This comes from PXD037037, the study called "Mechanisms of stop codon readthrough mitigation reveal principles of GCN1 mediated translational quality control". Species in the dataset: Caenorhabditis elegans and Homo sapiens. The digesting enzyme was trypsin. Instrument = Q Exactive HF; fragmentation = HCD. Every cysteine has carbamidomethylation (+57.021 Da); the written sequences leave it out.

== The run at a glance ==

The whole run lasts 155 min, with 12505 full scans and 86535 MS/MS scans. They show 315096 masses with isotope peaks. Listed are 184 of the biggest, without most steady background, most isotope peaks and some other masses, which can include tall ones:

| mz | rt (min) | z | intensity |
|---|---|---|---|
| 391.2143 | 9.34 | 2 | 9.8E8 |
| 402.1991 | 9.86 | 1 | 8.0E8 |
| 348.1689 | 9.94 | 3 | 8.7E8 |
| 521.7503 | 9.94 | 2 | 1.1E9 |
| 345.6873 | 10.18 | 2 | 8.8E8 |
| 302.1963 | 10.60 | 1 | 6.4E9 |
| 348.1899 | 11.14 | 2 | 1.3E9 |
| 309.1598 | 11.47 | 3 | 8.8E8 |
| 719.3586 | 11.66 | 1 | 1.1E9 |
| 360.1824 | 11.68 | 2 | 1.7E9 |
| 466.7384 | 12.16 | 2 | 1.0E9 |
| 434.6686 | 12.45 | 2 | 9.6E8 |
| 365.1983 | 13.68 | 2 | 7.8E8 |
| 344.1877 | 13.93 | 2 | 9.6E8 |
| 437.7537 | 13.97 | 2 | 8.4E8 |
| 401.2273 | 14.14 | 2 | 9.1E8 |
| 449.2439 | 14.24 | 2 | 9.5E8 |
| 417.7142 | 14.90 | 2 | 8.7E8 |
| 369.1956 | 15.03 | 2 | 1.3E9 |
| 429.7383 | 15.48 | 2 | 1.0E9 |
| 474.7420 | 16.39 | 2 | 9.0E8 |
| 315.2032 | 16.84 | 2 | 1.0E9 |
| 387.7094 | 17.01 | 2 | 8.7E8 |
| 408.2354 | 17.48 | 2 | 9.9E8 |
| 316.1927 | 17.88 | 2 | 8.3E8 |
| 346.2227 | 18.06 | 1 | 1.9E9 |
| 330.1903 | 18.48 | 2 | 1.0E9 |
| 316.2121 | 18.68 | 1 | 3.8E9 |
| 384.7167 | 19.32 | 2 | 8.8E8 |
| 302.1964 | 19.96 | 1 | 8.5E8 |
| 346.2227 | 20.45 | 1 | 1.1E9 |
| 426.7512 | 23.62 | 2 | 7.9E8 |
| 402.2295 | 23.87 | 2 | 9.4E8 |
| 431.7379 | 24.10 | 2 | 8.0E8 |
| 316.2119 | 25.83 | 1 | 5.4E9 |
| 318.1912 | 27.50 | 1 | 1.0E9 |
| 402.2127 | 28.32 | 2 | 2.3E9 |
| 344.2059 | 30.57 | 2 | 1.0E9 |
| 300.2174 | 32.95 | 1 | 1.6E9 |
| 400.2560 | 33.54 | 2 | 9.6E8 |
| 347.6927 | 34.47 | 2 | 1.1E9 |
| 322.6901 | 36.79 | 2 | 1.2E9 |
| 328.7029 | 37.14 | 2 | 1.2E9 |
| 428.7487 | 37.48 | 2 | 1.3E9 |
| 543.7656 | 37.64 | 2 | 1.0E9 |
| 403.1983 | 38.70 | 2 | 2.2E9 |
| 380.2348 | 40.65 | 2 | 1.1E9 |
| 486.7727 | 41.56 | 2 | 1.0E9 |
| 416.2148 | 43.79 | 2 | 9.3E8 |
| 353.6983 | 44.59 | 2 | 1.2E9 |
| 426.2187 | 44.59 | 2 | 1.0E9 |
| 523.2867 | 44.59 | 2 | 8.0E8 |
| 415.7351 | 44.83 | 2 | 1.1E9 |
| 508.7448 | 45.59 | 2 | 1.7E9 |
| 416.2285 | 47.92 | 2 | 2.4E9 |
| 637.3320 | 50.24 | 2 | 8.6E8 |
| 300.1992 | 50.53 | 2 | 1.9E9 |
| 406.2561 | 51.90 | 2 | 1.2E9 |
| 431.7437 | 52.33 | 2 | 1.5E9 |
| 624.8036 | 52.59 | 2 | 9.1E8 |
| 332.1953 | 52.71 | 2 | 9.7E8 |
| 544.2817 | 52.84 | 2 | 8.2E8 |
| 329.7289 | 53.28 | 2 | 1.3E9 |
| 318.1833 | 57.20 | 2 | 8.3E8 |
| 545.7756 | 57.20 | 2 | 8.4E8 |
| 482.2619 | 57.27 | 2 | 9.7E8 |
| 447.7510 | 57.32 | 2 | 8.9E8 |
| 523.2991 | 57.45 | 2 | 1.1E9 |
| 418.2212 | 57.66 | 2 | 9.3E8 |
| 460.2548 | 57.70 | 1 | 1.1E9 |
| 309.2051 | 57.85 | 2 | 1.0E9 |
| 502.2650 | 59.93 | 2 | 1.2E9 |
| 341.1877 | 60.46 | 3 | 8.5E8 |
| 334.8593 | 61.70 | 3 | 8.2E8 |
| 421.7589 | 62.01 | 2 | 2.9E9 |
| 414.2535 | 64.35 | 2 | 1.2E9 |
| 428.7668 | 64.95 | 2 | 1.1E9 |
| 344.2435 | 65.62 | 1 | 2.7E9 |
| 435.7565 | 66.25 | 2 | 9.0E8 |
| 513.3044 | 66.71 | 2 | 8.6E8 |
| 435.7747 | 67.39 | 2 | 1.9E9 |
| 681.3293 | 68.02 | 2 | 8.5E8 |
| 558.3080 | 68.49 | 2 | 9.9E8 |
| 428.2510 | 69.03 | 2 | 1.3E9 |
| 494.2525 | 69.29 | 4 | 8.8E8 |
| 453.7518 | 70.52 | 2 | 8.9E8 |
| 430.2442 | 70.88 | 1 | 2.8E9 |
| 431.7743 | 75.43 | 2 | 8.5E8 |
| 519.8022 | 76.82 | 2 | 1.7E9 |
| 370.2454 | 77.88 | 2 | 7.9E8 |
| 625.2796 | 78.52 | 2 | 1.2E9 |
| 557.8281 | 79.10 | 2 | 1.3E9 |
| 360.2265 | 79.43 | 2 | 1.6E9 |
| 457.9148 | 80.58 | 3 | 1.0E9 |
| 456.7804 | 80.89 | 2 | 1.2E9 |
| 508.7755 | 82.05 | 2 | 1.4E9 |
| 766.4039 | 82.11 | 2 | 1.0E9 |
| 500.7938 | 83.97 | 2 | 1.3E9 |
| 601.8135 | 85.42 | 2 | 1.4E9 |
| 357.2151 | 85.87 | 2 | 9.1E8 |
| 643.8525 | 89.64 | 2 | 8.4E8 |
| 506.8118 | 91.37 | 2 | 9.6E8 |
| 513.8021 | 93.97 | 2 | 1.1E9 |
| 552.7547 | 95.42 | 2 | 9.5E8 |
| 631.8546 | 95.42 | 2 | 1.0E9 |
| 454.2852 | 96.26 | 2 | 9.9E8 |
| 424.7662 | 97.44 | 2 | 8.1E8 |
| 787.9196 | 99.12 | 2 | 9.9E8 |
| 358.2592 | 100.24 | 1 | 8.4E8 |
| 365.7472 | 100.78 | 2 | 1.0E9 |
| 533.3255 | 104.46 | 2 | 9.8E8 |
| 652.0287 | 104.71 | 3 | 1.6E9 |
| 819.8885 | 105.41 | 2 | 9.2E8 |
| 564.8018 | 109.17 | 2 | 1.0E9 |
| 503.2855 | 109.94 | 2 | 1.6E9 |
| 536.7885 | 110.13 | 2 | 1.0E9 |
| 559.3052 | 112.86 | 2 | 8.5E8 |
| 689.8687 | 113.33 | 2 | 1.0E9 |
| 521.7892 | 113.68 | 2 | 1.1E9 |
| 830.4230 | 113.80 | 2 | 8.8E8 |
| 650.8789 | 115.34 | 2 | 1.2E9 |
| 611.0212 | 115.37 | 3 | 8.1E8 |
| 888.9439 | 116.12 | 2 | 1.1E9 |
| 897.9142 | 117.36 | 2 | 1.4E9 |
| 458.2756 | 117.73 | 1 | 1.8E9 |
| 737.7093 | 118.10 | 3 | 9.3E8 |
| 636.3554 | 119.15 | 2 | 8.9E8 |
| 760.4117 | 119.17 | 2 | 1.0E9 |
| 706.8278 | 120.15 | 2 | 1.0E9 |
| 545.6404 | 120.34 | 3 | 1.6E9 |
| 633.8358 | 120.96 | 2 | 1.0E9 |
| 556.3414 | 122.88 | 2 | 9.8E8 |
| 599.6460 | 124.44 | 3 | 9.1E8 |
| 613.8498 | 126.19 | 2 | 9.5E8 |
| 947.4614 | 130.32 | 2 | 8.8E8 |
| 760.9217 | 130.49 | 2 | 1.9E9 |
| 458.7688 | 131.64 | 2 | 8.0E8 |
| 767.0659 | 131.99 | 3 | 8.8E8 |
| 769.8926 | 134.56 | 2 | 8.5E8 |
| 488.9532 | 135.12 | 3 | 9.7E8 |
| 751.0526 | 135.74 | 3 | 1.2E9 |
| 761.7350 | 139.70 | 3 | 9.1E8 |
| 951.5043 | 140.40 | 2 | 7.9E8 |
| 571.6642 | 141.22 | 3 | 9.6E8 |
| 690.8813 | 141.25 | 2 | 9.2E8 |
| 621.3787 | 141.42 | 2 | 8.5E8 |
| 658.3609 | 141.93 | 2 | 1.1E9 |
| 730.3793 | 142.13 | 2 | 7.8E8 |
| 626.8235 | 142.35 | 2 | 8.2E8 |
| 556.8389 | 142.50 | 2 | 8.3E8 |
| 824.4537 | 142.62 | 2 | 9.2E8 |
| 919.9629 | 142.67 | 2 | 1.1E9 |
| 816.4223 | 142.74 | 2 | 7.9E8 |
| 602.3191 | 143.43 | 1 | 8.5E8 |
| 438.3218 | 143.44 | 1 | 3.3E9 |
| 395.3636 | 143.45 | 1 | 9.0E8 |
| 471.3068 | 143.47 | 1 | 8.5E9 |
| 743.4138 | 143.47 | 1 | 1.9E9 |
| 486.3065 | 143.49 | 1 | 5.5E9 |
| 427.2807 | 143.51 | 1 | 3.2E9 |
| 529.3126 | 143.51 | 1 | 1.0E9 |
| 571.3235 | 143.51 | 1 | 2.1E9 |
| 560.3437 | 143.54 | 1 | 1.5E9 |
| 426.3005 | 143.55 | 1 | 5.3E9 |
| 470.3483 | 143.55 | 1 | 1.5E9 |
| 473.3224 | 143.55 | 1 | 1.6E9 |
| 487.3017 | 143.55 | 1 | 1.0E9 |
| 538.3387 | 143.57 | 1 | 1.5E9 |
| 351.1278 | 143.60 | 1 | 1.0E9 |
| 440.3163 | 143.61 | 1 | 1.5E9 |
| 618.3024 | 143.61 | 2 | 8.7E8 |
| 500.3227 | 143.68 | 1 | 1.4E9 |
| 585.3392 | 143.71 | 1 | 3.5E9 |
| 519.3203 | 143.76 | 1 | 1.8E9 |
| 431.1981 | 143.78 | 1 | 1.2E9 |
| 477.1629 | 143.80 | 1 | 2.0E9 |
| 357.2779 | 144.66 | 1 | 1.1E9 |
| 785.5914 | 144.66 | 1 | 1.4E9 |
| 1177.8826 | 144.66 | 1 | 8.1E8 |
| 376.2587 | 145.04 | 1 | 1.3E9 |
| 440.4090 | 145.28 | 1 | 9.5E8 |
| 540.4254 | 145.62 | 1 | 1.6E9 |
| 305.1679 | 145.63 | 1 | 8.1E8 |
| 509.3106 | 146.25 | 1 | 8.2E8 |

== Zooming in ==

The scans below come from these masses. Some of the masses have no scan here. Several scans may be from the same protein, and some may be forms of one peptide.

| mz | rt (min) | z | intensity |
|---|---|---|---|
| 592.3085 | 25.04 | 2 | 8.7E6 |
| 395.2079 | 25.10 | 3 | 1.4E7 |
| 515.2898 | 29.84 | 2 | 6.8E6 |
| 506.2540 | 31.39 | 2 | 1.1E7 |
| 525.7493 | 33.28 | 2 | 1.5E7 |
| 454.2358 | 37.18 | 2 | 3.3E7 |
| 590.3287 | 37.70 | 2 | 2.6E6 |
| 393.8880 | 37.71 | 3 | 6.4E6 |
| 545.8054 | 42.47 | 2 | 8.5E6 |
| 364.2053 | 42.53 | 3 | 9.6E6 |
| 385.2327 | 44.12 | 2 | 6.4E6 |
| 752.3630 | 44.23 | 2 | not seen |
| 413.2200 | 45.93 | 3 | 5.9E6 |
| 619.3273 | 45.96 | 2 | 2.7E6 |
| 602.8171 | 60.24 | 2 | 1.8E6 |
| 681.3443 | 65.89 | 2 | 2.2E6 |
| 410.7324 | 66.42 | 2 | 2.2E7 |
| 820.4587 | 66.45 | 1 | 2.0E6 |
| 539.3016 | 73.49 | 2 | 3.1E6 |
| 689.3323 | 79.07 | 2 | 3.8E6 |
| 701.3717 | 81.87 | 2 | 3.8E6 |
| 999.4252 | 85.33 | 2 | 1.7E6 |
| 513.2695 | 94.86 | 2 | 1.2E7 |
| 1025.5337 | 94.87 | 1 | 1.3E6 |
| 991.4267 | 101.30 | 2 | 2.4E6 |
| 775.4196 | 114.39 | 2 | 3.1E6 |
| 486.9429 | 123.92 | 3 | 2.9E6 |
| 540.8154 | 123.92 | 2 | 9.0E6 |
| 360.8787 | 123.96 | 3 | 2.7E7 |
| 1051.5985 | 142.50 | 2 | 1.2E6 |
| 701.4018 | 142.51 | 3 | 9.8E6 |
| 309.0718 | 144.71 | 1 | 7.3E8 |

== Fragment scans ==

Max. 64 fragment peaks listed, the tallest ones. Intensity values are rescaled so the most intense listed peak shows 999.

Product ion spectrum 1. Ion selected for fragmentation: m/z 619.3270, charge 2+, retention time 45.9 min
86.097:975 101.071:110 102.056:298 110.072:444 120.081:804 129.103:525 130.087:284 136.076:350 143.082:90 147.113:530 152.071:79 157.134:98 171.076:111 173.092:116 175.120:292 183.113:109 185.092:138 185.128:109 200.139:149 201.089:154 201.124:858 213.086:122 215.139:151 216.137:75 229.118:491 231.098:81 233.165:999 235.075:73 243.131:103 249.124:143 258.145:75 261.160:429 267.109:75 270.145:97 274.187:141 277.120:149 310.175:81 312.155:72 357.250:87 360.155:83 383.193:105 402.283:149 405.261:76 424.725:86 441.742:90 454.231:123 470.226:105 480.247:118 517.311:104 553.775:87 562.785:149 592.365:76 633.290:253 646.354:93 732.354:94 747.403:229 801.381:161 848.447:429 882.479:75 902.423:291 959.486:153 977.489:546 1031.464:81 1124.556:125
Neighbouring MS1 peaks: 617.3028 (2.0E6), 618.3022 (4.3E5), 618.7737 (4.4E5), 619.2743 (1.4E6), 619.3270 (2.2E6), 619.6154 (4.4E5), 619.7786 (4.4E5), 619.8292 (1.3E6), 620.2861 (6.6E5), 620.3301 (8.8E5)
Top candidate: LFETTEDRVK - 99%
Assignments: a2 = 233.165; immonium L/I = 86.097; immonium F = 120.081; y8 = 977.489; y1 = 147.113; y1-H2O = 129.103; b2 = 261.160; y7 = 848.447; immonium E = 102.056; y1-NH3 = 130.087; y6 = 747.403; y8-H2O = 959.486; y3 = 402.283; int FE = 277.120; y9^2+ = 562.785; int FE-CO = 249.124; y9 = 1124.556; int ET-H2O = 213.086; y8-H2O^2+ = 480.247; y4 = 517.311; y5 = 646.354; y9-H2O^2+ = 553.775; y7^2+ = 424.725; int ET = 231.098

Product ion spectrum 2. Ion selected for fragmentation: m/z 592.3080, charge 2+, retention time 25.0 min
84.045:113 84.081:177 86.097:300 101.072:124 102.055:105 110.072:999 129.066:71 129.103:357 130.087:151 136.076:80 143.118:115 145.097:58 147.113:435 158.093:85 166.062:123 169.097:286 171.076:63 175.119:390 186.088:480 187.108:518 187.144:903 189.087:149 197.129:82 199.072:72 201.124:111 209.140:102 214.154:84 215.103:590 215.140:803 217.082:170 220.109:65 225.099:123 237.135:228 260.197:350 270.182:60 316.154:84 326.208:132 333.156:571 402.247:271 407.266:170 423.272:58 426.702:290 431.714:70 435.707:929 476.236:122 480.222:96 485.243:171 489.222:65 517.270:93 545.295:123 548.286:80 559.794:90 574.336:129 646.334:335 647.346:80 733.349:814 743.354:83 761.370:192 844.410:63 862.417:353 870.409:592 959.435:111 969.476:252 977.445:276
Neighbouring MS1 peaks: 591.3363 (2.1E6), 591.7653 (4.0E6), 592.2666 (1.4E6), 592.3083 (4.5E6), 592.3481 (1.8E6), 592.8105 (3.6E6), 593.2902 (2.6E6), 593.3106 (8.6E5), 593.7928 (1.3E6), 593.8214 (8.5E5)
Top candidate: TLVHSEDQVR - 99%
Assignments: immonium H = 110.072; y7^2+ = 435.707; a2 = 187.144; y6 = 733.349; b2 = 215.140; y7 = 870.409; y1 = 175.119; immonium L/I = 86.097; y7-H2O^2+ = 426.702; y3 = 402.247; y8 = 969.476; int VH = 237.135; y8^2+ = 485.243; int SE = 217.082; int SE-CO = 189.087; immonium Q = 101.072; int HS = 225.099; y8-H2O^2+ = 476.236; immonium E-H2O = 84.045; immonium E = 102.055; int VH-CO = 209.140; y4 = 517.270; y1-NH3 = 158.093; b2-H2O = 197.129; int SE-H2O = 199.072

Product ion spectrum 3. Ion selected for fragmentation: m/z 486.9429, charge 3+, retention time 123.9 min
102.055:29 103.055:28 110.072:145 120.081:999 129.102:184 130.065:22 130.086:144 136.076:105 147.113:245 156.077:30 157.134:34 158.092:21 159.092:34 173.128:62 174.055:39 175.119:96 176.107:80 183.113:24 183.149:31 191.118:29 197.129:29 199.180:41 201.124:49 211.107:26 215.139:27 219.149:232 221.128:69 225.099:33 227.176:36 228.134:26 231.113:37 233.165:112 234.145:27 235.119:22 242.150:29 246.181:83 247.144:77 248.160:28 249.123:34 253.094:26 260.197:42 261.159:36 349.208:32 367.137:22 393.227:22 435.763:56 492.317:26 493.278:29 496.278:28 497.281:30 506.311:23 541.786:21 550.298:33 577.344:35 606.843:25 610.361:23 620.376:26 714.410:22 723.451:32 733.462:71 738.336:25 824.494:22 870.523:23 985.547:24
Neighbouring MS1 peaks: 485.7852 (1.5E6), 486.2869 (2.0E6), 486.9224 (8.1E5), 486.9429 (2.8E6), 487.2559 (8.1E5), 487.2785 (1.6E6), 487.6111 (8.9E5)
Top candidate: VFLNN(+0.98)HLQFVVK - 98%
Assignments: immonium F = 120.081; y1 = 147.113; a2 = 219.149; y1-H2O = 129.102; immonium H = 110.072; y1-NH3 = 130.086; int FL-CO = 233.165; y2 = 246.181; b2 = 247.144; y6 = 733.462; y3^2+ = 173.128; y7^2+ = 435.763; int FL = 261.159; y9^2+ = 550.298; int N(+0.98)H-CO = 225.099; y8^2+ = 493.278; int LQ = 242.150; int N(+0.98)H = 253.094; y4 = 492.317; int LN = 228.134; y5 = 620.376; y10^2+ = 606.843; y8 = 985.547; y7 = 870.523; int NN(+0.98)H = 367.137; y9-NH3^2+ = 541.786

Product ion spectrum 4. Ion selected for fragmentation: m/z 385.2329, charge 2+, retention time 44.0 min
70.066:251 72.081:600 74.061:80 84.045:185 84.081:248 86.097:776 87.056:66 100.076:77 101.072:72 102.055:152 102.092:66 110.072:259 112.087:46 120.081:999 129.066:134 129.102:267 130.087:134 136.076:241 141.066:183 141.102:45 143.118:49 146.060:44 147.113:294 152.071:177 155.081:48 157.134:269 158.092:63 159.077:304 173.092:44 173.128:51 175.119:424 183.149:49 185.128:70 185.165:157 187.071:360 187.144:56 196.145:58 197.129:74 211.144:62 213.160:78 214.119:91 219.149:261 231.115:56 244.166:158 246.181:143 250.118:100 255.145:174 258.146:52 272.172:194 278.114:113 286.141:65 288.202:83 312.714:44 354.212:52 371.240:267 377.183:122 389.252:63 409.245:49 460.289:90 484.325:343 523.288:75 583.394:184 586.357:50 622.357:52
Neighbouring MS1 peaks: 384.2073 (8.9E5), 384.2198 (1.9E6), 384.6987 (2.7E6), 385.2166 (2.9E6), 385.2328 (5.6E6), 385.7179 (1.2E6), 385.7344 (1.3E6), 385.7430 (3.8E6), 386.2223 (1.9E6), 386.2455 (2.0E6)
Top candidate: GEVIVPR - 95%
Assignments: immonium L/I = 86.097; immonium V = 72.081; y1 = 175.119; b2 = 187.071; y4 = 484.325; a2 = 159.077; y3 = 371.240; immonium P = 70.066; y2 = 272.172; immonium E-H2O = 84.045; y5 = 583.394; y2-NH3 = 255.145; immonium E = 102.055; b3 = 286.141; y1-NH3 = 158.092; y3-NH3 = 354.212; a3 = 258.146; immonium R-NH3 = 112.087

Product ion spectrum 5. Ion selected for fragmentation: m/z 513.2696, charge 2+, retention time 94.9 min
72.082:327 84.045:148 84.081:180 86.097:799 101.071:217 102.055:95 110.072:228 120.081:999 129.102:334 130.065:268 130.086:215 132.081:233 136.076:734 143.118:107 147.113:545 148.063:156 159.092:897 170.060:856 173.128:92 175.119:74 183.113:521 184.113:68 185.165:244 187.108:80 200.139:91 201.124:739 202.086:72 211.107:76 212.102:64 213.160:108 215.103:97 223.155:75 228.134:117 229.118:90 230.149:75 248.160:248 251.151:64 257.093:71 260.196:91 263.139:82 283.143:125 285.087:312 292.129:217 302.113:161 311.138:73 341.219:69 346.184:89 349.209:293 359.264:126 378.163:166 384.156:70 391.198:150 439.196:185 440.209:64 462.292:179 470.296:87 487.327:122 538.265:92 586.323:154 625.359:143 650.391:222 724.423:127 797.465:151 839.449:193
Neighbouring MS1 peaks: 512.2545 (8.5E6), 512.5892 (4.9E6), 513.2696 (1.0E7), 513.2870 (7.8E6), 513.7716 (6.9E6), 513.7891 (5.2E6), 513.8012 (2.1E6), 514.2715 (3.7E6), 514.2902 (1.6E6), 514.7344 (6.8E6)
Top candidate: WDVYLTTK - 99%
Assignments: immonium W = 159.092; immonium L/I = 86.097; immonium Y = 136.076; y1 = 147.113; y1-H2O = 129.102; immonium V = 72.082; y3 = 349.209; y2 = 248.160; y1-NH3 = 130.086; y7 = 839.449; immonium K-NH3 = 84.081; y4 = 462.292; int DVY = 378.163; b2 = 302.113; y5 = 625.359; y6 = 724.423; y2-H2O = 230.149

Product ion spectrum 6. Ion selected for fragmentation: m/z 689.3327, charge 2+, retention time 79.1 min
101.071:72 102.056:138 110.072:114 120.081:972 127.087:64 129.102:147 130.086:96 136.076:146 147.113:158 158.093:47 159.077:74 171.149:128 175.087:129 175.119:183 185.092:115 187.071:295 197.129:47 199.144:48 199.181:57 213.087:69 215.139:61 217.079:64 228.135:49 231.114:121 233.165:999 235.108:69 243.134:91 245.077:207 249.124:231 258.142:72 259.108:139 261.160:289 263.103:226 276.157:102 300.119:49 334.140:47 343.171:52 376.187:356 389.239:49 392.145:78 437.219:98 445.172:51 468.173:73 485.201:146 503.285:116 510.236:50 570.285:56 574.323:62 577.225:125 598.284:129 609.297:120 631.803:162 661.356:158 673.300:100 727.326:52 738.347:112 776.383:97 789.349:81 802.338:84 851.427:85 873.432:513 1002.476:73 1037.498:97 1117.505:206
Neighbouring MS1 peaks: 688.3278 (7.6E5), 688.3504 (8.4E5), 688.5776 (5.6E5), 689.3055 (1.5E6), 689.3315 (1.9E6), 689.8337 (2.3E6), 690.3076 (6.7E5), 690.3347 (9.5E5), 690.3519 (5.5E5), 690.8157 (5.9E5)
Top candidate: LFDEPDSANIEK - 99%
Assignments: a2 = 233.165; immonium F = 120.081; y8 = 873.432; b3 = 376.187; b2 = 261.160; int FD = 263.103; int DE = 245.077; y10 = 1117.505; y1 = 147.113; y6 = 661.356; y1-H2O = 129.102; int PDSAN = 485.201; immonium E = 102.056; int PDSANI = 598.284; y4 = 503.285; int PD-CO = 185.092; y2 = 276.157; y8^2+ = 437.219; y7 = 776.383; y1-NH3 = 130.086; int IE = 243.134; int FDE = 392.145; int SA = 159.077; y9 = 1002.476; y2-H2O = 258.142; int FD-CO = 235.108; int PD = 213.087; y5 = 574.323; int IE-CO = 215.139; y3 = 389.239; int PDS = 300.119; int NI = 228.135

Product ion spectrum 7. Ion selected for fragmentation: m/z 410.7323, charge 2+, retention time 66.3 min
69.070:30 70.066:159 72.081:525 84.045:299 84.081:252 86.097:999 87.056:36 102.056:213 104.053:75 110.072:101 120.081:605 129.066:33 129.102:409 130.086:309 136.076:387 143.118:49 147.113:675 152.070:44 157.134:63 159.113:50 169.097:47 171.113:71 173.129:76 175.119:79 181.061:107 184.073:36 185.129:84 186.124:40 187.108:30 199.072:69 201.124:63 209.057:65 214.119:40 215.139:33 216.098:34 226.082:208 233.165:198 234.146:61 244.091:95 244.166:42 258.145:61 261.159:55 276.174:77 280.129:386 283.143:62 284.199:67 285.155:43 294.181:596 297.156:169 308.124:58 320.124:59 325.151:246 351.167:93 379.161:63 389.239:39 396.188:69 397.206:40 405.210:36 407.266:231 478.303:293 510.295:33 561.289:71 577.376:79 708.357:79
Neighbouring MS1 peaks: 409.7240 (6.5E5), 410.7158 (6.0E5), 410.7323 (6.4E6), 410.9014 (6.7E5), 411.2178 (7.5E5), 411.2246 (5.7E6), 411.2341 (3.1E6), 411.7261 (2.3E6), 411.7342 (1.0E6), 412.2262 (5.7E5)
Top candidate: ENVALFK - 99%
Assignments: immonium L/I = 86.097; y1 = 147.113; immonium F = 120.081; y2 = 294.181; immonium V = 72.081; y1-H2O = 129.102; y1-NH3 = 130.086; immonium E-H2O = 84.045; y4 = 478.303; immonium K-NH3 = 84.081; b3-H2O = 325.151; y3 = 407.266; a1 = 102.056; b2-H2O = 226.082; int LF-CO = 233.165; b2 = 244.091; int AL = 185.129; y5 = 577.376; int VA = 171.113; b4-H2O = 396.188; int VAL = 284.199; int AL-CO = 157.134; int LF = 261.159; int VA-CO = 143.118; int NVA = 285.155; int NV = 214.119; int NV-CO = 186.124; immonium N = 87.056; a2 = 216.098

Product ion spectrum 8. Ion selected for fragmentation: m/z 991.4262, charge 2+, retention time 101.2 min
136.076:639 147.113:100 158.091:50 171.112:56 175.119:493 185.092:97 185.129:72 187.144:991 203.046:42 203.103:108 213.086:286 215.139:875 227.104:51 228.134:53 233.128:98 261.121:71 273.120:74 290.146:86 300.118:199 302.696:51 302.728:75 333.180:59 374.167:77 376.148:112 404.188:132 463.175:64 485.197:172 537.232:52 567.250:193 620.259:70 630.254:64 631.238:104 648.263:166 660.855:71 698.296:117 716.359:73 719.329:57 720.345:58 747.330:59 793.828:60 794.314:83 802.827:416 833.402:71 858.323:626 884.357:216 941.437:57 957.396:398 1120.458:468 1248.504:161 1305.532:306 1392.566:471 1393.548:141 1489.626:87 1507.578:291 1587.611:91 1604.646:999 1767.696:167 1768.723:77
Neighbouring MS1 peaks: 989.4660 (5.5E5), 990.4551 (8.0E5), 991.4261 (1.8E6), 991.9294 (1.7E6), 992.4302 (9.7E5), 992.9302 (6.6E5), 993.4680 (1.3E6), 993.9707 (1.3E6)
Top candidate: TIYPDSGQYVCMYNDR - 99%
Assignments: y13 = 1604.646; a2 = 187.144; b2 = 215.139; immonium Y = 136.076; y6 = 858.323; y1 = 175.119; y11 = 1392.566; y8 = 1120.458; y13^2+ = 802.827; y7 = 957.396; y10 = 1305.532; y12 = 1507.578; int PD = 213.086; y14^2+ = 884.357; int PDS = 300.118; y4 = 567.250; int PDSGQ = 485.197; y14 = 1767.696; int PDSGQY = 648.263; y9 = 1248.504; y3 = 404.188; y5 = 698.296; int YPD = 376.148; int YP-CO = 233.128; int PD-CO = 185.092; y13-NH3 = 1587.611; y2 = 290.146; y13-NH3^2+ = 794.314; y2-NH3 = 273.120; int YP = 261.121; y13-H2O^2+ = 793.828; y1-NH3 = 158.091

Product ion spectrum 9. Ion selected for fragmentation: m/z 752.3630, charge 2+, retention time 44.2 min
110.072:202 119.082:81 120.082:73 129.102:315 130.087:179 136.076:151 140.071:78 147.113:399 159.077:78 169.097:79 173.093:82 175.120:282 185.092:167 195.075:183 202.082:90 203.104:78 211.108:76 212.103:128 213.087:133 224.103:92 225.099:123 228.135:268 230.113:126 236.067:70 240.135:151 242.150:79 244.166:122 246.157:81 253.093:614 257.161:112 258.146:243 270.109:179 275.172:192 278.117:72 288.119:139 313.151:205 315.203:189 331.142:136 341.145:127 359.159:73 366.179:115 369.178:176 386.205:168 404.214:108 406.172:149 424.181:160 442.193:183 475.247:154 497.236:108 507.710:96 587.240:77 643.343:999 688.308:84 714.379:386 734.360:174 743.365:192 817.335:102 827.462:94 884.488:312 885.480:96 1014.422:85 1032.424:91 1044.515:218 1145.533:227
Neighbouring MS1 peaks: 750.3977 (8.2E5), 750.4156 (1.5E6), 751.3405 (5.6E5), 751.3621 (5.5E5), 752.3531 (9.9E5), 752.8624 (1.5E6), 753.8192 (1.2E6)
Top candidate: ETGATCGLAPAAEQK - 99%
Assignments: y6 = 643.343; y1 = 147.113; y7 = 714.379; y1-H2O = 129.102; y9 = 884.488; y2-NH3 = 258.146; y10 = 1044.515; y2 = 275.172; b5-H2O = 442.193; y1-NH3 = 130.087; b3-H2O = 270.109; int PAAE = 369.178; y3-H2O = 386.205; y4 = 475.247; int APA = 240.135; b3 = 288.119; int CGL = 331.142; b2-H2O = 213.087; int TGA-H2O = 212.103; b4-H2O = 341.145; int TGA = 230.113; y2-H2O = 257.161; y3 = 404.214; int PAAEQ = 497.236; y8 = 827.462; int AT = 173.093; int GLA = 242.150; int AP = 169.097; int TG = 159.077; a2 = 203.104; b4 = 359.159

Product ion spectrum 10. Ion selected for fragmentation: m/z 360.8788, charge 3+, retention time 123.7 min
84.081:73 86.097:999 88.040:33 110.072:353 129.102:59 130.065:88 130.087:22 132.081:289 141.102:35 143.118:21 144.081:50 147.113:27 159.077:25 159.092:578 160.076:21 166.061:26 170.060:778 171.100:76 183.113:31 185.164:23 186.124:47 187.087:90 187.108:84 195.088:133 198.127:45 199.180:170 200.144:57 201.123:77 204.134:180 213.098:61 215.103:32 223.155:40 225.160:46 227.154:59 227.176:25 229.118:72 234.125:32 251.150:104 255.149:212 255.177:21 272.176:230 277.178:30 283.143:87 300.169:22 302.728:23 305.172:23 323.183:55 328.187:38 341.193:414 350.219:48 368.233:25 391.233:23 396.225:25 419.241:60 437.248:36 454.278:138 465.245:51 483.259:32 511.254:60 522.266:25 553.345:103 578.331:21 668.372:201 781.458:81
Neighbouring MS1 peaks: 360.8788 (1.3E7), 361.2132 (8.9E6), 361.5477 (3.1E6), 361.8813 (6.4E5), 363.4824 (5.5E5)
Top candidate: WILDVLHGK - 99%
Assignments: immonium L/I = 86.097; immonium W = 159.092; y3 = 341.193; immonium H = 110.072; a2 = 272.176; y6 = 668.372; y2 = 204.134; int IL-CO = 199.180; y4 = 454.278; int HG = 195.088; int LH = 251.150; y5 = 553.345; y2-NH3 = 187.108; y7 = 781.458; int LD-CO = 201.123; y3^2+ = 171.100; immonium K-NH3 = 84.081; int LD = 229.118; y1-H2O = 129.102; y3-H2O = 323.183; int DVLH = 465.245; int VLH = 350.219; y2-H2O = 186.124; int LH-CO = 223.155; int LDV = 328.187; y4-NH3 = 437.248; immonium D = 88.040; int DV = 215.103; y5^2+ = 277.178; y1 = 147.113; int IL = 227.176; y7^2+ = 391.233; b2 = 300.169; y1-NH3 = 130.087

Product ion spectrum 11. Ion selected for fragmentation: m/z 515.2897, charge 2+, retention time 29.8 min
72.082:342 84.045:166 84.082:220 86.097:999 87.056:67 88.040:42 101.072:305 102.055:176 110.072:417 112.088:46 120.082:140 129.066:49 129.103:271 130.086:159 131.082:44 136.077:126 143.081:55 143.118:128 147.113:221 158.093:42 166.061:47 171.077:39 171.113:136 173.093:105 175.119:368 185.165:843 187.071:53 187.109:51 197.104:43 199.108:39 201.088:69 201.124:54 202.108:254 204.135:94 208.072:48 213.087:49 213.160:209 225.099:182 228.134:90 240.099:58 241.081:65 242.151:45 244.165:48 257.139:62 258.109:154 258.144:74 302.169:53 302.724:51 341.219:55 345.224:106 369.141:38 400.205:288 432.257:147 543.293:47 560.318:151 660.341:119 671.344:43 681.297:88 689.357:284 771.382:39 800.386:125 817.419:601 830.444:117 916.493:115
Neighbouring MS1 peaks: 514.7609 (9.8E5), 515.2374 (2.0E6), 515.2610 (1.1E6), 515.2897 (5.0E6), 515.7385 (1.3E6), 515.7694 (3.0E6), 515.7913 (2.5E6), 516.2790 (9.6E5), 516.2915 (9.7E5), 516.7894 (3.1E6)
Top candidate: IVQEQSGLR - 99%
Assignments: immonium L/I = 86.097; a2 = 185.165; y7 = 817.419; y1 = 175.119; immonium V = 72.082; immonium Q = 101.072; y7-H2O^2+ = 400.205; y6 = 689.357; b2 = 213.160; immonium E = 102.055; immonium E-H2O = 84.045; int QE = 258.109; y5 = 560.318; y4 = 432.257; int GL = 171.113; int GL-CO = 143.118; y7-NH3 = 800.386; y8 = 916.493; y3 = 345.224; int VQ = 228.134; int SGL = 258.144; int QE-H2O = 240.099; b3 = 341.219; y5-NH3 = 543.293; immonium R-NH3 = 112.088; y6-H2O = 671.344; y1-NH3 = 158.093

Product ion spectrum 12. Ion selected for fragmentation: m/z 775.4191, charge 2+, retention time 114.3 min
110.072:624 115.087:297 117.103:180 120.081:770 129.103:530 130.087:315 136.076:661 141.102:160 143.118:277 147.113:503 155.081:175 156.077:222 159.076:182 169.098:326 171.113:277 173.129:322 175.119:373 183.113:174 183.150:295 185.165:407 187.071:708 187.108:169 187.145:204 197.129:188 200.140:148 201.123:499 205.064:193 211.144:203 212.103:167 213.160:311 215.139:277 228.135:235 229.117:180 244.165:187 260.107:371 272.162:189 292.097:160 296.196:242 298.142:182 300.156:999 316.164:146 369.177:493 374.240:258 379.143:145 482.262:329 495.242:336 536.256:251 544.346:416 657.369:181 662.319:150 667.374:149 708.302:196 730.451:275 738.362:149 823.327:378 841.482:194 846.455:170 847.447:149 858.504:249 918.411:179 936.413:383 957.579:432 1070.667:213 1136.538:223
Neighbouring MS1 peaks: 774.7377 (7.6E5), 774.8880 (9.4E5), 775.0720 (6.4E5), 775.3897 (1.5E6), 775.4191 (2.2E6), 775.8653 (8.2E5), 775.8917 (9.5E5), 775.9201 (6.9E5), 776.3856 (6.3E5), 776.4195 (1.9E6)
Top candidate: GSM(+15.99)STLVQSVGLGGLK - 99%
Assignments: y1-H2O = 129.103; y1 = 147.113; y10 = 957.579; y6 = 544.346; y1-NH3 = 130.087; y8 = 730.451; y4 = 374.240; y9 = 858.504; y11 = 1070.667; y9-NH3 = 841.482; b3 = 292.097

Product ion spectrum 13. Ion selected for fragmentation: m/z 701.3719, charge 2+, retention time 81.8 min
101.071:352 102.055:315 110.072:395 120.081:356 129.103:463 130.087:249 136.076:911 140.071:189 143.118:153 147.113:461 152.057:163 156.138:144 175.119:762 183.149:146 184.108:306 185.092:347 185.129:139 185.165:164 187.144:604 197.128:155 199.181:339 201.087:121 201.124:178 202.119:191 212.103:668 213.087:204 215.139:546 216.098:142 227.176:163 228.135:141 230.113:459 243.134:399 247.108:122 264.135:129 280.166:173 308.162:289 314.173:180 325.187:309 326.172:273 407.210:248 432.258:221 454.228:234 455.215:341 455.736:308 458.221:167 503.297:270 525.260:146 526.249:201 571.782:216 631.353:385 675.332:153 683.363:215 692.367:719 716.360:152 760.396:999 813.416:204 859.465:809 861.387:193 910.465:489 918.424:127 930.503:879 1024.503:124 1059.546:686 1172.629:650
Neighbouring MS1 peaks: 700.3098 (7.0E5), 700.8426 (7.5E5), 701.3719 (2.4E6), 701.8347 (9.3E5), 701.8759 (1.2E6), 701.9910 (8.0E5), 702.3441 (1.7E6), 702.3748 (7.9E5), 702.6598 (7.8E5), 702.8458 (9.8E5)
Top candidate: QTLEAVEQAGSLR - 99%
Assignments: y7 = 760.396; y9 = 930.503; y8 = 859.465; y1 = 175.119; precursor-H2O^2+ = 692.367; y10 = 1059.546; b2-H2O = 212.103; y11 = 1172.629; int TL-CO = 187.144; int TL = 215.139; b2 = 230.113; int LE = 243.134; y6 = 631.353; a1 = 101.071; b4-NH3 = 455.215; immonium E = 102.055; b3-H2O = 325.187; b3-NH3 = 326.172; y5 = 503.297; b4-H2O = 454.228; y4 = 432.258; b2-NH3 = 213.087; b5-NH3 = 526.249; a2 = 202.119; int LEA = 314.173; int SL = 201.124; int TL-H2O = 197.128; int AGS = 216.098; int EA = 201.087

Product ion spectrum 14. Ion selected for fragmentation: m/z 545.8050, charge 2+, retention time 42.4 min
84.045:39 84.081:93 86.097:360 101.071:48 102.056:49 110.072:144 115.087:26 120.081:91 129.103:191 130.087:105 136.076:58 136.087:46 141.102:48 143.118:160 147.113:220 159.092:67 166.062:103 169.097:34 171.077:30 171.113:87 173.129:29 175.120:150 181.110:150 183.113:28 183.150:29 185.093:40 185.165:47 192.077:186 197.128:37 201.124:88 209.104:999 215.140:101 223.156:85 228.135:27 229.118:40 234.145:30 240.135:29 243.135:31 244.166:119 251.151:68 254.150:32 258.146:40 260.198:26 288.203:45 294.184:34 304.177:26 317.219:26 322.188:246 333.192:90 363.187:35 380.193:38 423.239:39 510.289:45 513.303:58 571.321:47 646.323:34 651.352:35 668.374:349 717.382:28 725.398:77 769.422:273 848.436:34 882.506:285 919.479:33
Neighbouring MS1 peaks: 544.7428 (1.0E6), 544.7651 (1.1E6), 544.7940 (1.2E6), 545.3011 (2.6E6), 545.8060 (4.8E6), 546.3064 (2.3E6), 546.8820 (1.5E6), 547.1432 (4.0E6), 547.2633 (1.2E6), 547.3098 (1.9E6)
Top candidate: AHITPGPLER - 99%
Assignments: b2 = 209.104; immonium L/I = 86.097; y6 = 668.374; y8 = 882.506; y7 = 769.422; b3 = 322.188; y1 = 175.120; a2 = 181.110; immonium H = 110.072; int IT = 215.140; int HI-CO = 223.156; int HI = 251.151; immonium E = 102.056; y5 = 571.321; y9^2+ = 510.289; b4 = 423.239; immonium E-H2O = 84.045; int IT-H2O = 197.128; y6-NH3 = 651.352; int LE = 243.135; b3-H2O = 304.177

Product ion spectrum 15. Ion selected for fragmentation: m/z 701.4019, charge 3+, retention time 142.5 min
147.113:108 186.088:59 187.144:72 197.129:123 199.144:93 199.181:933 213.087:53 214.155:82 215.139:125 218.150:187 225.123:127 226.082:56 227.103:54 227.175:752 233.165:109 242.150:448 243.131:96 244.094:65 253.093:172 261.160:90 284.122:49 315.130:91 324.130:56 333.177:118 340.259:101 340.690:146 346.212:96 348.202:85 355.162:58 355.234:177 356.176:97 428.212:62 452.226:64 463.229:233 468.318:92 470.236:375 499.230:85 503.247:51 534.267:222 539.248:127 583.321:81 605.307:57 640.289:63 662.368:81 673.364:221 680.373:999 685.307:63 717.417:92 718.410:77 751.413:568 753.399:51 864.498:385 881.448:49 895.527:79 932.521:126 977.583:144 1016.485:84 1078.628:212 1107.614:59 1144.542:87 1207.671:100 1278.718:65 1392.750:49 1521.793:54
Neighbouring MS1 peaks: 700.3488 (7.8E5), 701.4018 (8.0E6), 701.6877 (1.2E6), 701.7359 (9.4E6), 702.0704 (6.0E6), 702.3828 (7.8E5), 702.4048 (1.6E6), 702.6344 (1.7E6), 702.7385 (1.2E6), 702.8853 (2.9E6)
Top candidate: LLLQLENAETLLAPLHDAK - 99%
Assignments: y6 = 680.373; a2 = 199.181; b2 = 227.175; y7 = 751.413; int LQ = 242.150; y8 = 864.498; y4 = 470.236; int PLHD = 463.229; int PLHDA = 534.267; y10 = 1078.628; y2 = 218.150; int LLQ = 355.234; int HD = 253.093; y6^2+ = 340.690; y9 = 977.583; int TL = 215.139; int TL-H2O = 197.129; y3 = 333.177; y1 = 147.113; b3 = 340.259; y11 = 1207.671; b4 = 468.318; int ENA = 315.130; int PLH = 348.202; int LQ-CO = 214.155; y5 = 583.321; y6-H2O = 662.368; b8 = 895.527; int TL-CO = 187.144; int EN = 244.094; y12 = 1278.718; y4-H2O = 452.226; int LENA = 428.212; int NA = 186.088; b10-H2O = 1107.614; int EN-H2O = 226.082; int HDA = 324.130; y14 = 1521.793; y13 = 1392.750

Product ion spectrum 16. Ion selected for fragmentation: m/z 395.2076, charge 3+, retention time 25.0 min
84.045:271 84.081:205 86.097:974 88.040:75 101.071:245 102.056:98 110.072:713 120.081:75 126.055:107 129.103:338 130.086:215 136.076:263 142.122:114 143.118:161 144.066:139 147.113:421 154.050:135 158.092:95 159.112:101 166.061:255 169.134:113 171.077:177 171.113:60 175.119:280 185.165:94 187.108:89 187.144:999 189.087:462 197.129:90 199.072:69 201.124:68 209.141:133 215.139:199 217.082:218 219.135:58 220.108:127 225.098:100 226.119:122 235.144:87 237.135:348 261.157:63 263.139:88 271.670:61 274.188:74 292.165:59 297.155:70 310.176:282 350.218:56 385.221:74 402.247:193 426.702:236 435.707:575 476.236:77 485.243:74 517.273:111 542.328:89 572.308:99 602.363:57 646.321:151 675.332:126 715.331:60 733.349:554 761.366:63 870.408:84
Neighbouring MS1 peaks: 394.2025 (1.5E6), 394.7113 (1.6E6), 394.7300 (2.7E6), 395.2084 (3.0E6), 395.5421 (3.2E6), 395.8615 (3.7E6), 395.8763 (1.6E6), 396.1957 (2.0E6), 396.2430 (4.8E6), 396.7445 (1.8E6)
Same neutral mass as scan 2, in a different charge state and at about the same time. The peaks in common include scan 2's b2, y1, y3, y4, y6, y7, y7^2+ and y8^2+.
Top candidate: TLVHSEDQVR - 99%
Assignments: a2 = 187.144; immonium L/I = 86.097; immonium H = 110.072; y7^2+ = 435.707; y6 = 733.349; int SE-CO = 189.087; int VH = 237.135; y1 = 175.119; immonium E-H2O = 84.045; immonium Q = 101.071; y7-H2O^2+ = 426.702; int SE = 217.082; b2 = 215.139; y3 = 402.247; y5 = 646.321; int VH-CO = 209.141; y4 = 517.273; int HS = 225.098; immonium E = 102.056; y1-NH3 = 158.092; b2-H2O = 197.129; y7 = 870.408; y8-H2O^2+ = 476.236; immonium D = 88.040; y2 = 274.188; y8^2+ = 485.243; y3-NH3 = 385.221; int SE-H2O = 199.072; y6-H2O = 715.331; int LVH = 350.218

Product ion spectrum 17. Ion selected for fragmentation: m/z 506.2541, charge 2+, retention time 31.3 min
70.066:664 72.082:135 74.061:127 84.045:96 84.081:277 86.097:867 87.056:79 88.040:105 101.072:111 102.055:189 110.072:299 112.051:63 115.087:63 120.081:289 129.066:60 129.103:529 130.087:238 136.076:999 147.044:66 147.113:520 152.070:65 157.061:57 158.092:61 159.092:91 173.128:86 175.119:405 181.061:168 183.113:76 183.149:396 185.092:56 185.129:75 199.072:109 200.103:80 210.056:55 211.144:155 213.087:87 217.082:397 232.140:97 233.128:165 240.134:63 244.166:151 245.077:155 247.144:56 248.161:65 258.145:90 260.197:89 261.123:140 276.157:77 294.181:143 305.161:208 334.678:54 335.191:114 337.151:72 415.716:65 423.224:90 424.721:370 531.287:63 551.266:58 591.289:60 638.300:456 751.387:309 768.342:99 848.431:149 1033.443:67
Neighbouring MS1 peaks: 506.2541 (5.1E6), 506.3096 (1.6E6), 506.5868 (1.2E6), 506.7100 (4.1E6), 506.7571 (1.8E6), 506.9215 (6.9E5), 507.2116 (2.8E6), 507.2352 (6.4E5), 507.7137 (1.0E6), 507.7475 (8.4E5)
Top candidate: YPLSSESTK - 99%
Assignments: immonium Y = 136.076; immonium L/I = 86.097; immonium P = 70.066; y1-H2O = 129.103; y1 = 147.113; y6 = 638.300; int SE = 217.082; int PL-CO = 183.149; y8^2+ = 424.721; y7 = 751.387; immonium K-NH3 = 84.081; y1-NH3 = 130.087; immonium E = 102.055; a2 = 233.128; int PL = 211.144; y8 = 848.431; b2 = 261.123; immonium T = 74.061; y3 = 335.191; int SE-H2O = 199.072; immonium E-H2O = 84.045; y8-H2O^2+ = 415.716; y2 = 248.161; y5 = 551.266

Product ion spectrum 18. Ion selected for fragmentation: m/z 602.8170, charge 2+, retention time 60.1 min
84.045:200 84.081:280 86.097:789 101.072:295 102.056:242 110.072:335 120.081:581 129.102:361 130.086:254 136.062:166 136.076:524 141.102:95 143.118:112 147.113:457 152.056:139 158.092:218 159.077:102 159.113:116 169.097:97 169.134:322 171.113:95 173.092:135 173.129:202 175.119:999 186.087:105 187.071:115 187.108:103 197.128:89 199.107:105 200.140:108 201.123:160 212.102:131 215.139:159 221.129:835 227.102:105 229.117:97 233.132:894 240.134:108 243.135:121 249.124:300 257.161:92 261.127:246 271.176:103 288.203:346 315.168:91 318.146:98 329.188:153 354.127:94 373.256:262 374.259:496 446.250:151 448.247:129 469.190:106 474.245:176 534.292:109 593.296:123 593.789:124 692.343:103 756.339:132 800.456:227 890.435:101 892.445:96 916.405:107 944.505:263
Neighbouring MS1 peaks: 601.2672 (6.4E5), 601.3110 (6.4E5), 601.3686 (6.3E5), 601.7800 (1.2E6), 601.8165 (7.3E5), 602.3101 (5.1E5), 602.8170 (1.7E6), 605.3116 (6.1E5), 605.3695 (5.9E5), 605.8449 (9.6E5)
Top candidate: M(+15.99)IGSPAAIETAK - 90%
Assignments: a2 = 233.132; immonium L/I = 86.097; y1 = 147.113; y1-H2O = 129.102; immonium K-NH3 = 84.081; y10 = 944.505; y1-NH3 = 130.086; b2 = 261.127; immonium E = 102.056; y8 = 800.456; immonium E-H2O = 84.045; y2-NH3 = 201.123; y4 = 448.247; int PAA = 240.134; y2-H2O = 200.140; b3 = 318.146; b2-CH4SO = 197.128

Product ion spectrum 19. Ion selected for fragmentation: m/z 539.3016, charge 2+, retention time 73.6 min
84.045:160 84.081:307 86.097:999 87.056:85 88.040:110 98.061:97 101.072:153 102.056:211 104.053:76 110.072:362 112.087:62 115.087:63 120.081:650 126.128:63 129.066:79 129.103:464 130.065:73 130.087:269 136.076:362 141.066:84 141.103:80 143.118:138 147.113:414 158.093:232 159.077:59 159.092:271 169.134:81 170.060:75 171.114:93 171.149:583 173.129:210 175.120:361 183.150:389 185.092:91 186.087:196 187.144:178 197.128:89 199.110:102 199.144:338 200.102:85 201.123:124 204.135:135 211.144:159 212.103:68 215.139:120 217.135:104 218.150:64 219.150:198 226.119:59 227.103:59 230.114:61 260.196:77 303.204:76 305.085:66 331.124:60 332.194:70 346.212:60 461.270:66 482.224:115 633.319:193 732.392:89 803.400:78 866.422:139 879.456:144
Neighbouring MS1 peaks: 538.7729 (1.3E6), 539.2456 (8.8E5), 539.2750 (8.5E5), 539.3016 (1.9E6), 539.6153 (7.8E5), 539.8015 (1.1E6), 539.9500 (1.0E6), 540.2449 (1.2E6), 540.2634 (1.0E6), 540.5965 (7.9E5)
Top candidate: VVFVGDSAVGK - 99%
Assignments: immonium F = 120.081; a2 = 171.149; y1-H2O = 129.103; y1 = 147.113; b2 = 199.144; immonium K-NH3 = 84.081; y1-NH3 = 130.087; y7 = 633.319; y9 = 879.456; y2 = 204.135; immonium D = 88.040; y8 = 732.392; y3 = 303.204; y5 = 461.270; b3 = 346.212; int GDSA = 331.124

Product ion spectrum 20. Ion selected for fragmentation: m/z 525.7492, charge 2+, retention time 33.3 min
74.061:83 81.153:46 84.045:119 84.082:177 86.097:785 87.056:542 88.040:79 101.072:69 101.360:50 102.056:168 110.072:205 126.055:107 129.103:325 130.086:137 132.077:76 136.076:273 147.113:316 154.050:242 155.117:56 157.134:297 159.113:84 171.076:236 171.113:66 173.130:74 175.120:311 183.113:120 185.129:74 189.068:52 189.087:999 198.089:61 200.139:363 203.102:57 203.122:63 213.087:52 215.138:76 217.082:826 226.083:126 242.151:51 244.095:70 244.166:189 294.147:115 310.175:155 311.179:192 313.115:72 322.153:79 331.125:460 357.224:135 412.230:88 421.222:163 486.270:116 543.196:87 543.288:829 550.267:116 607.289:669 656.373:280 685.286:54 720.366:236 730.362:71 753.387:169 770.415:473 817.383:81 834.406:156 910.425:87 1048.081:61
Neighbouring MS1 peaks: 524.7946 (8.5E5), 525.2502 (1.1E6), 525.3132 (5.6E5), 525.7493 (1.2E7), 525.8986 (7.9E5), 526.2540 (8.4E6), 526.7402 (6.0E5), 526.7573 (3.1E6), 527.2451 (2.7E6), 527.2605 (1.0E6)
Top candidate: SENLGEVM(+15.99)R - 99%
Assignments: a2 = 189.087; y5-CH4SO = 543.288; b2 = 217.082; immonium L/I = 86.097; y5 = 607.289; immonium N = 87.056; y7-CH4SO = 770.415; b3 = 331.125; y1 = 175.120; y6-CH4SO = 656.373; y6 = 720.366; immonium E = 102.056; y3 = 421.222; y7 = 834.406; y3-CH4SO = 357.224; immonium E-H2O = 84.045; y4-CH4SO = 486.270; y4 = 550.267; y7-NH3 = 817.383; y2 = 322.153; b3-H2O = 313.115

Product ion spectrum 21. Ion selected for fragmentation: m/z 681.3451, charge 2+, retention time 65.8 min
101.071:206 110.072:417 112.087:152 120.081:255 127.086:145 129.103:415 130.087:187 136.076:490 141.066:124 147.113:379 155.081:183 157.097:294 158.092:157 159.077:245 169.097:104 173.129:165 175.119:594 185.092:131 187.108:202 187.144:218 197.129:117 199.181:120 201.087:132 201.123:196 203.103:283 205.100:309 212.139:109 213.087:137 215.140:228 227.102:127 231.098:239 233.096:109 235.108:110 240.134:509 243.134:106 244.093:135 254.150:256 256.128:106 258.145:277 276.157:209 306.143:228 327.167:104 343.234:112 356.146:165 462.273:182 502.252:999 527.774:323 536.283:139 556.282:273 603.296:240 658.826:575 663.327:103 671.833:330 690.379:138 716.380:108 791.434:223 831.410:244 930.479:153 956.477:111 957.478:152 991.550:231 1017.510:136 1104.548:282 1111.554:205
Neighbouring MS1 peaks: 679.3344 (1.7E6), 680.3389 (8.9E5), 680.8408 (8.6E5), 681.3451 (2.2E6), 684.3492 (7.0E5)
Top candidate: GTVSSVDLTPEEK - 99%
Assignments: y4 = 502.252; b3-H2O = 240.134; y1-H2O = 129.103; y1 = 147.113; y10 = 1104.548; b3 = 258.145; b2 = 159.077; y7 = 831.410; y5 = 603.296; y2 = 276.157; y1-NH3 = 130.087; int PEE = 356.146; y8 = 930.479; b10 = 957.478; y9 = 1017.510; b2-H2O = 141.066; y6 = 716.380; b4-H2O = 327.167

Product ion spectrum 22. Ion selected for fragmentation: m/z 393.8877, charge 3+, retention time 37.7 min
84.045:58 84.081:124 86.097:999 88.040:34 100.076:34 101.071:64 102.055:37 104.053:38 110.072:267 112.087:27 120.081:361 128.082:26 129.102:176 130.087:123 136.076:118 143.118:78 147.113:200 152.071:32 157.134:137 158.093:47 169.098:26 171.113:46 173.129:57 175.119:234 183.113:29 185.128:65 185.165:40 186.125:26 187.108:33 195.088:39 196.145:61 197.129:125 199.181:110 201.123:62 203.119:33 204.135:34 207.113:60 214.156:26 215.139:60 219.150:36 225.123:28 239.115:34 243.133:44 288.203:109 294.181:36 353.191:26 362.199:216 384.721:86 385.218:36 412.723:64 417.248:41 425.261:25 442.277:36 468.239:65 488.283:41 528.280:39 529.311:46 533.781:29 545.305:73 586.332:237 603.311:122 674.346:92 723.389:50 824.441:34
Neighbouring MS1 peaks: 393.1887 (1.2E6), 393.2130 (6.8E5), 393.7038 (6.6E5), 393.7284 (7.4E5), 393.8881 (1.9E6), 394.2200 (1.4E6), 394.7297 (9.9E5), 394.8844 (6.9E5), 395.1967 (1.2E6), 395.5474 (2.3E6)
Top candidate: IIETHGSGPLR - 98%
Assignments: immonium L/I = 86.097; immonium H = 110.072; y6 = 586.332; y1 = 175.119; y7^2+ = 362.199; a2 = 199.181; y2 = 288.203; y9-H2O^2+ = 468.239; y8^2+ = 412.723; int IE-CO = 215.139; immonium E-H2O = 84.045; y7 = 723.389; y1-NH3 = 158.093; y5 = 529.311; int IE = 243.133; int HG = 195.088; immonium E = 102.055; y4 = 442.277; y8 = 824.441; int TH = 239.115; y10^2+ = 533.781; int IE-H2O = 225.123; immonium R-NH3 = 112.087; y7-H2O^2+ = 353.191

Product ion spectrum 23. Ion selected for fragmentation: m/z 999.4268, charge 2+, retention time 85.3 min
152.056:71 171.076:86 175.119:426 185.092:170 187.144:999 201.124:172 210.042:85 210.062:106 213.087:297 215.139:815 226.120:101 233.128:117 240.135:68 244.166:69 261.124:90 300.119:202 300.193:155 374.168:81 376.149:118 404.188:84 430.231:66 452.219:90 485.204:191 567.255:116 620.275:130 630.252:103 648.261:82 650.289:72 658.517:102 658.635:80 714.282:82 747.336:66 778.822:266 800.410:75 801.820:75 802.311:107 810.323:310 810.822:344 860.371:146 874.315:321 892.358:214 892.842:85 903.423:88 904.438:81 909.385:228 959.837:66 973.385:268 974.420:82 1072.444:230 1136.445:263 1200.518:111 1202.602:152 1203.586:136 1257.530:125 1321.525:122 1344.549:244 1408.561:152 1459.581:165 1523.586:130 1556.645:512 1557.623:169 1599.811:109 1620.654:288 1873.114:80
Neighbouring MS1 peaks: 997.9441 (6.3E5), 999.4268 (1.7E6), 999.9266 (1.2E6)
Against scan 8, this peptide measures about 16.00 Da heavier. Shared peaks include that scan's b2, y1, y3 and y4. Shifted by that mass: scan 8's y5 to 714.282, y6 to 874.315, y7 to 973.385, y8 to 1136.445, y10 to 1321.525.
Top candidate: TIYPDSGQYVCM(+15.99)YNDR - 99%
Assignments: a2 = 187.144; b2 = 215.139; y13-CH4SO = 1556.645; y1 = 175.119; y13^2+ = 810.822; y6 = 874.315; y6-CH4SO = 810.323; int PD = 213.087; y13 = 1620.654; y7 = 973.385; y13-CH4SO^2+ = 778.822; y8 = 1136.445; y8-CH4SO = 1072.444; y7-CH4SO = 909.385; y14^2+ = 892.358; int PDS = 300.119; int PD-CO = 185.092; y12-CH4SO = 1459.581; y11 = 1408.561; y12 = 1523.586; y10-CH4SO = 1257.530; y10 = 1321.525; int YPD = 376.149; int YP-CO = 233.128; y4 = 567.255; y13-NH3^2+ = 802.311; int YP = 261.124; y3 = 404.188; y5 = 714.282; int PDSGQY = 648.261; y13-H2O^2+ = 801.820; y5-CH4SO = 650.289

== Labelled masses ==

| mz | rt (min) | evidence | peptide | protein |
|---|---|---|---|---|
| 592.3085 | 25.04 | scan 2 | TLVHSEDQVR | kcc-1 |
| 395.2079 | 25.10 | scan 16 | TLVHSEDQVR | kcc-1 |
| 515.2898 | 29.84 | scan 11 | IVQEQSGLR | fubl-2 |
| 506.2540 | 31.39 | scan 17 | YPLSSESTK | C09F5.1 |
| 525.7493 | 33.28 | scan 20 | SENLGEVM(+15.99)R | Transmembrane 9 superfamily member (B3WFW5) |
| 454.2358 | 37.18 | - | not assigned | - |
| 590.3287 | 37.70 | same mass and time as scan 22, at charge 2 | IIETHGSGPLR | C09F5.1 |
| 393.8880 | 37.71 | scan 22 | IIETHGSGPLR | C09F5.1 |
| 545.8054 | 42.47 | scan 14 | AHITPGPLER | kcc-1 |
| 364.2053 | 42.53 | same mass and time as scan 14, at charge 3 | AHITPGPLER | kcc-1 |
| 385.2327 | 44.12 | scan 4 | GEVIVPR | fubl-2 |
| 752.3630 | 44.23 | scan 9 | ETGATCGLAPAAEQK | fubl-2 |
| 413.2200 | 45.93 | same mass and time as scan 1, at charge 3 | LFETTEDRVK | fat-2 |
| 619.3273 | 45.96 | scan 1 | LFETTEDRVK | fat-2 |
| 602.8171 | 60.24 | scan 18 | M(+15.99)IGSPAAIETAK | fubl-2 |
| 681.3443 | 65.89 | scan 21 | GTVSSVDLTPEEK | tbc-2 |
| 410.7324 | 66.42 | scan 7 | ENVALFK | Transmembrane 9 superfamily member (B3WFW5) |
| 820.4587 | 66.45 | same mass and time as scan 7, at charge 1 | ENVALFK | Transmembrane 9 superfamily member (B3WFW5) |
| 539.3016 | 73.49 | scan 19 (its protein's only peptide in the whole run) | VVFVGDSAVGK | rabr-2 (rests on one peptide) |
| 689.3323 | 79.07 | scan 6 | LFDEPDSANIEK | tbc-2 |
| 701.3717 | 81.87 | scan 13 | QTLEAVEQAGSLR | npp-21 |
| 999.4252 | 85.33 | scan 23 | TIYPDSGQYVCM(+15.99)YNDR | kcc-1 |
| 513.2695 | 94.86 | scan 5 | WDVYLTTK | Transmembrane 9 superfamily member (B3WFW5) |
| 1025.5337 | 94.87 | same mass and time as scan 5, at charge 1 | WDVYLTTK | Transmembrane 9 superfamily member (B3WFW5) |
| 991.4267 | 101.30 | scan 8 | TIYPDSGQYVCMYNDR | kcc-1 |
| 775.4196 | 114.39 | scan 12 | GSM(+15.99)STLVQSVGLGGLK | kcc-1 |
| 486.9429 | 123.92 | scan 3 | VFLNN(+0.98)HLQFVVK | Transmembrane 9 superfamily member (B3WFW5) |
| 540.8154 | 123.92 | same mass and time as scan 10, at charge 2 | WILDVLHGK | ule-2 |
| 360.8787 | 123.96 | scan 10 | WILDVLHGK | ule-2 |
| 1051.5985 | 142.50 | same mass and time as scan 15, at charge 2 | LLLQLENAETLLAPLHDAK | mcu-1 |
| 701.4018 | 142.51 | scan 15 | LLLQLENAETLLAPLHDAK | mcu-1 |
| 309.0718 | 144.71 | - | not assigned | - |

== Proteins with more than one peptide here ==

- Scans 2, 8, 12, 14, 16 and 23: 4 peptides of K+/Cl-Cotransporter (kcc-1, S6FWN4). These scans cover residues 163-172, 370-385 and 831-856 of its 1156 residues.
- Scans 3, 5, 7 and 20: 4 peptides of Transmembrane 9 superfamily member (CELE_ZK858.6, B3WFW5). These scans cover residues 110-118, 148-154, 201-212 and 281-288 of its 656 residues.
- Scans 4, 9, 11 and 18: 4 peptides of K Homology domain-containing protein (fubl-2, Q23487). These scans cover residues 162-170, 190-201, 242-248 and 360-374 of its 557 residues.
- Scans 6 and 21: 2 peptides of PH domain-containing protein (tbc-2, Q23419). These scans cover residues 273-285 and 696-707 of its 908 residues.
- Scans 17 and 22: 2 peptides of BRICHOS domain-containing protein C09F5.1 (C09F5.1, Q09231). These scans cover residues 142-152 and 530-538 of its 570 residues.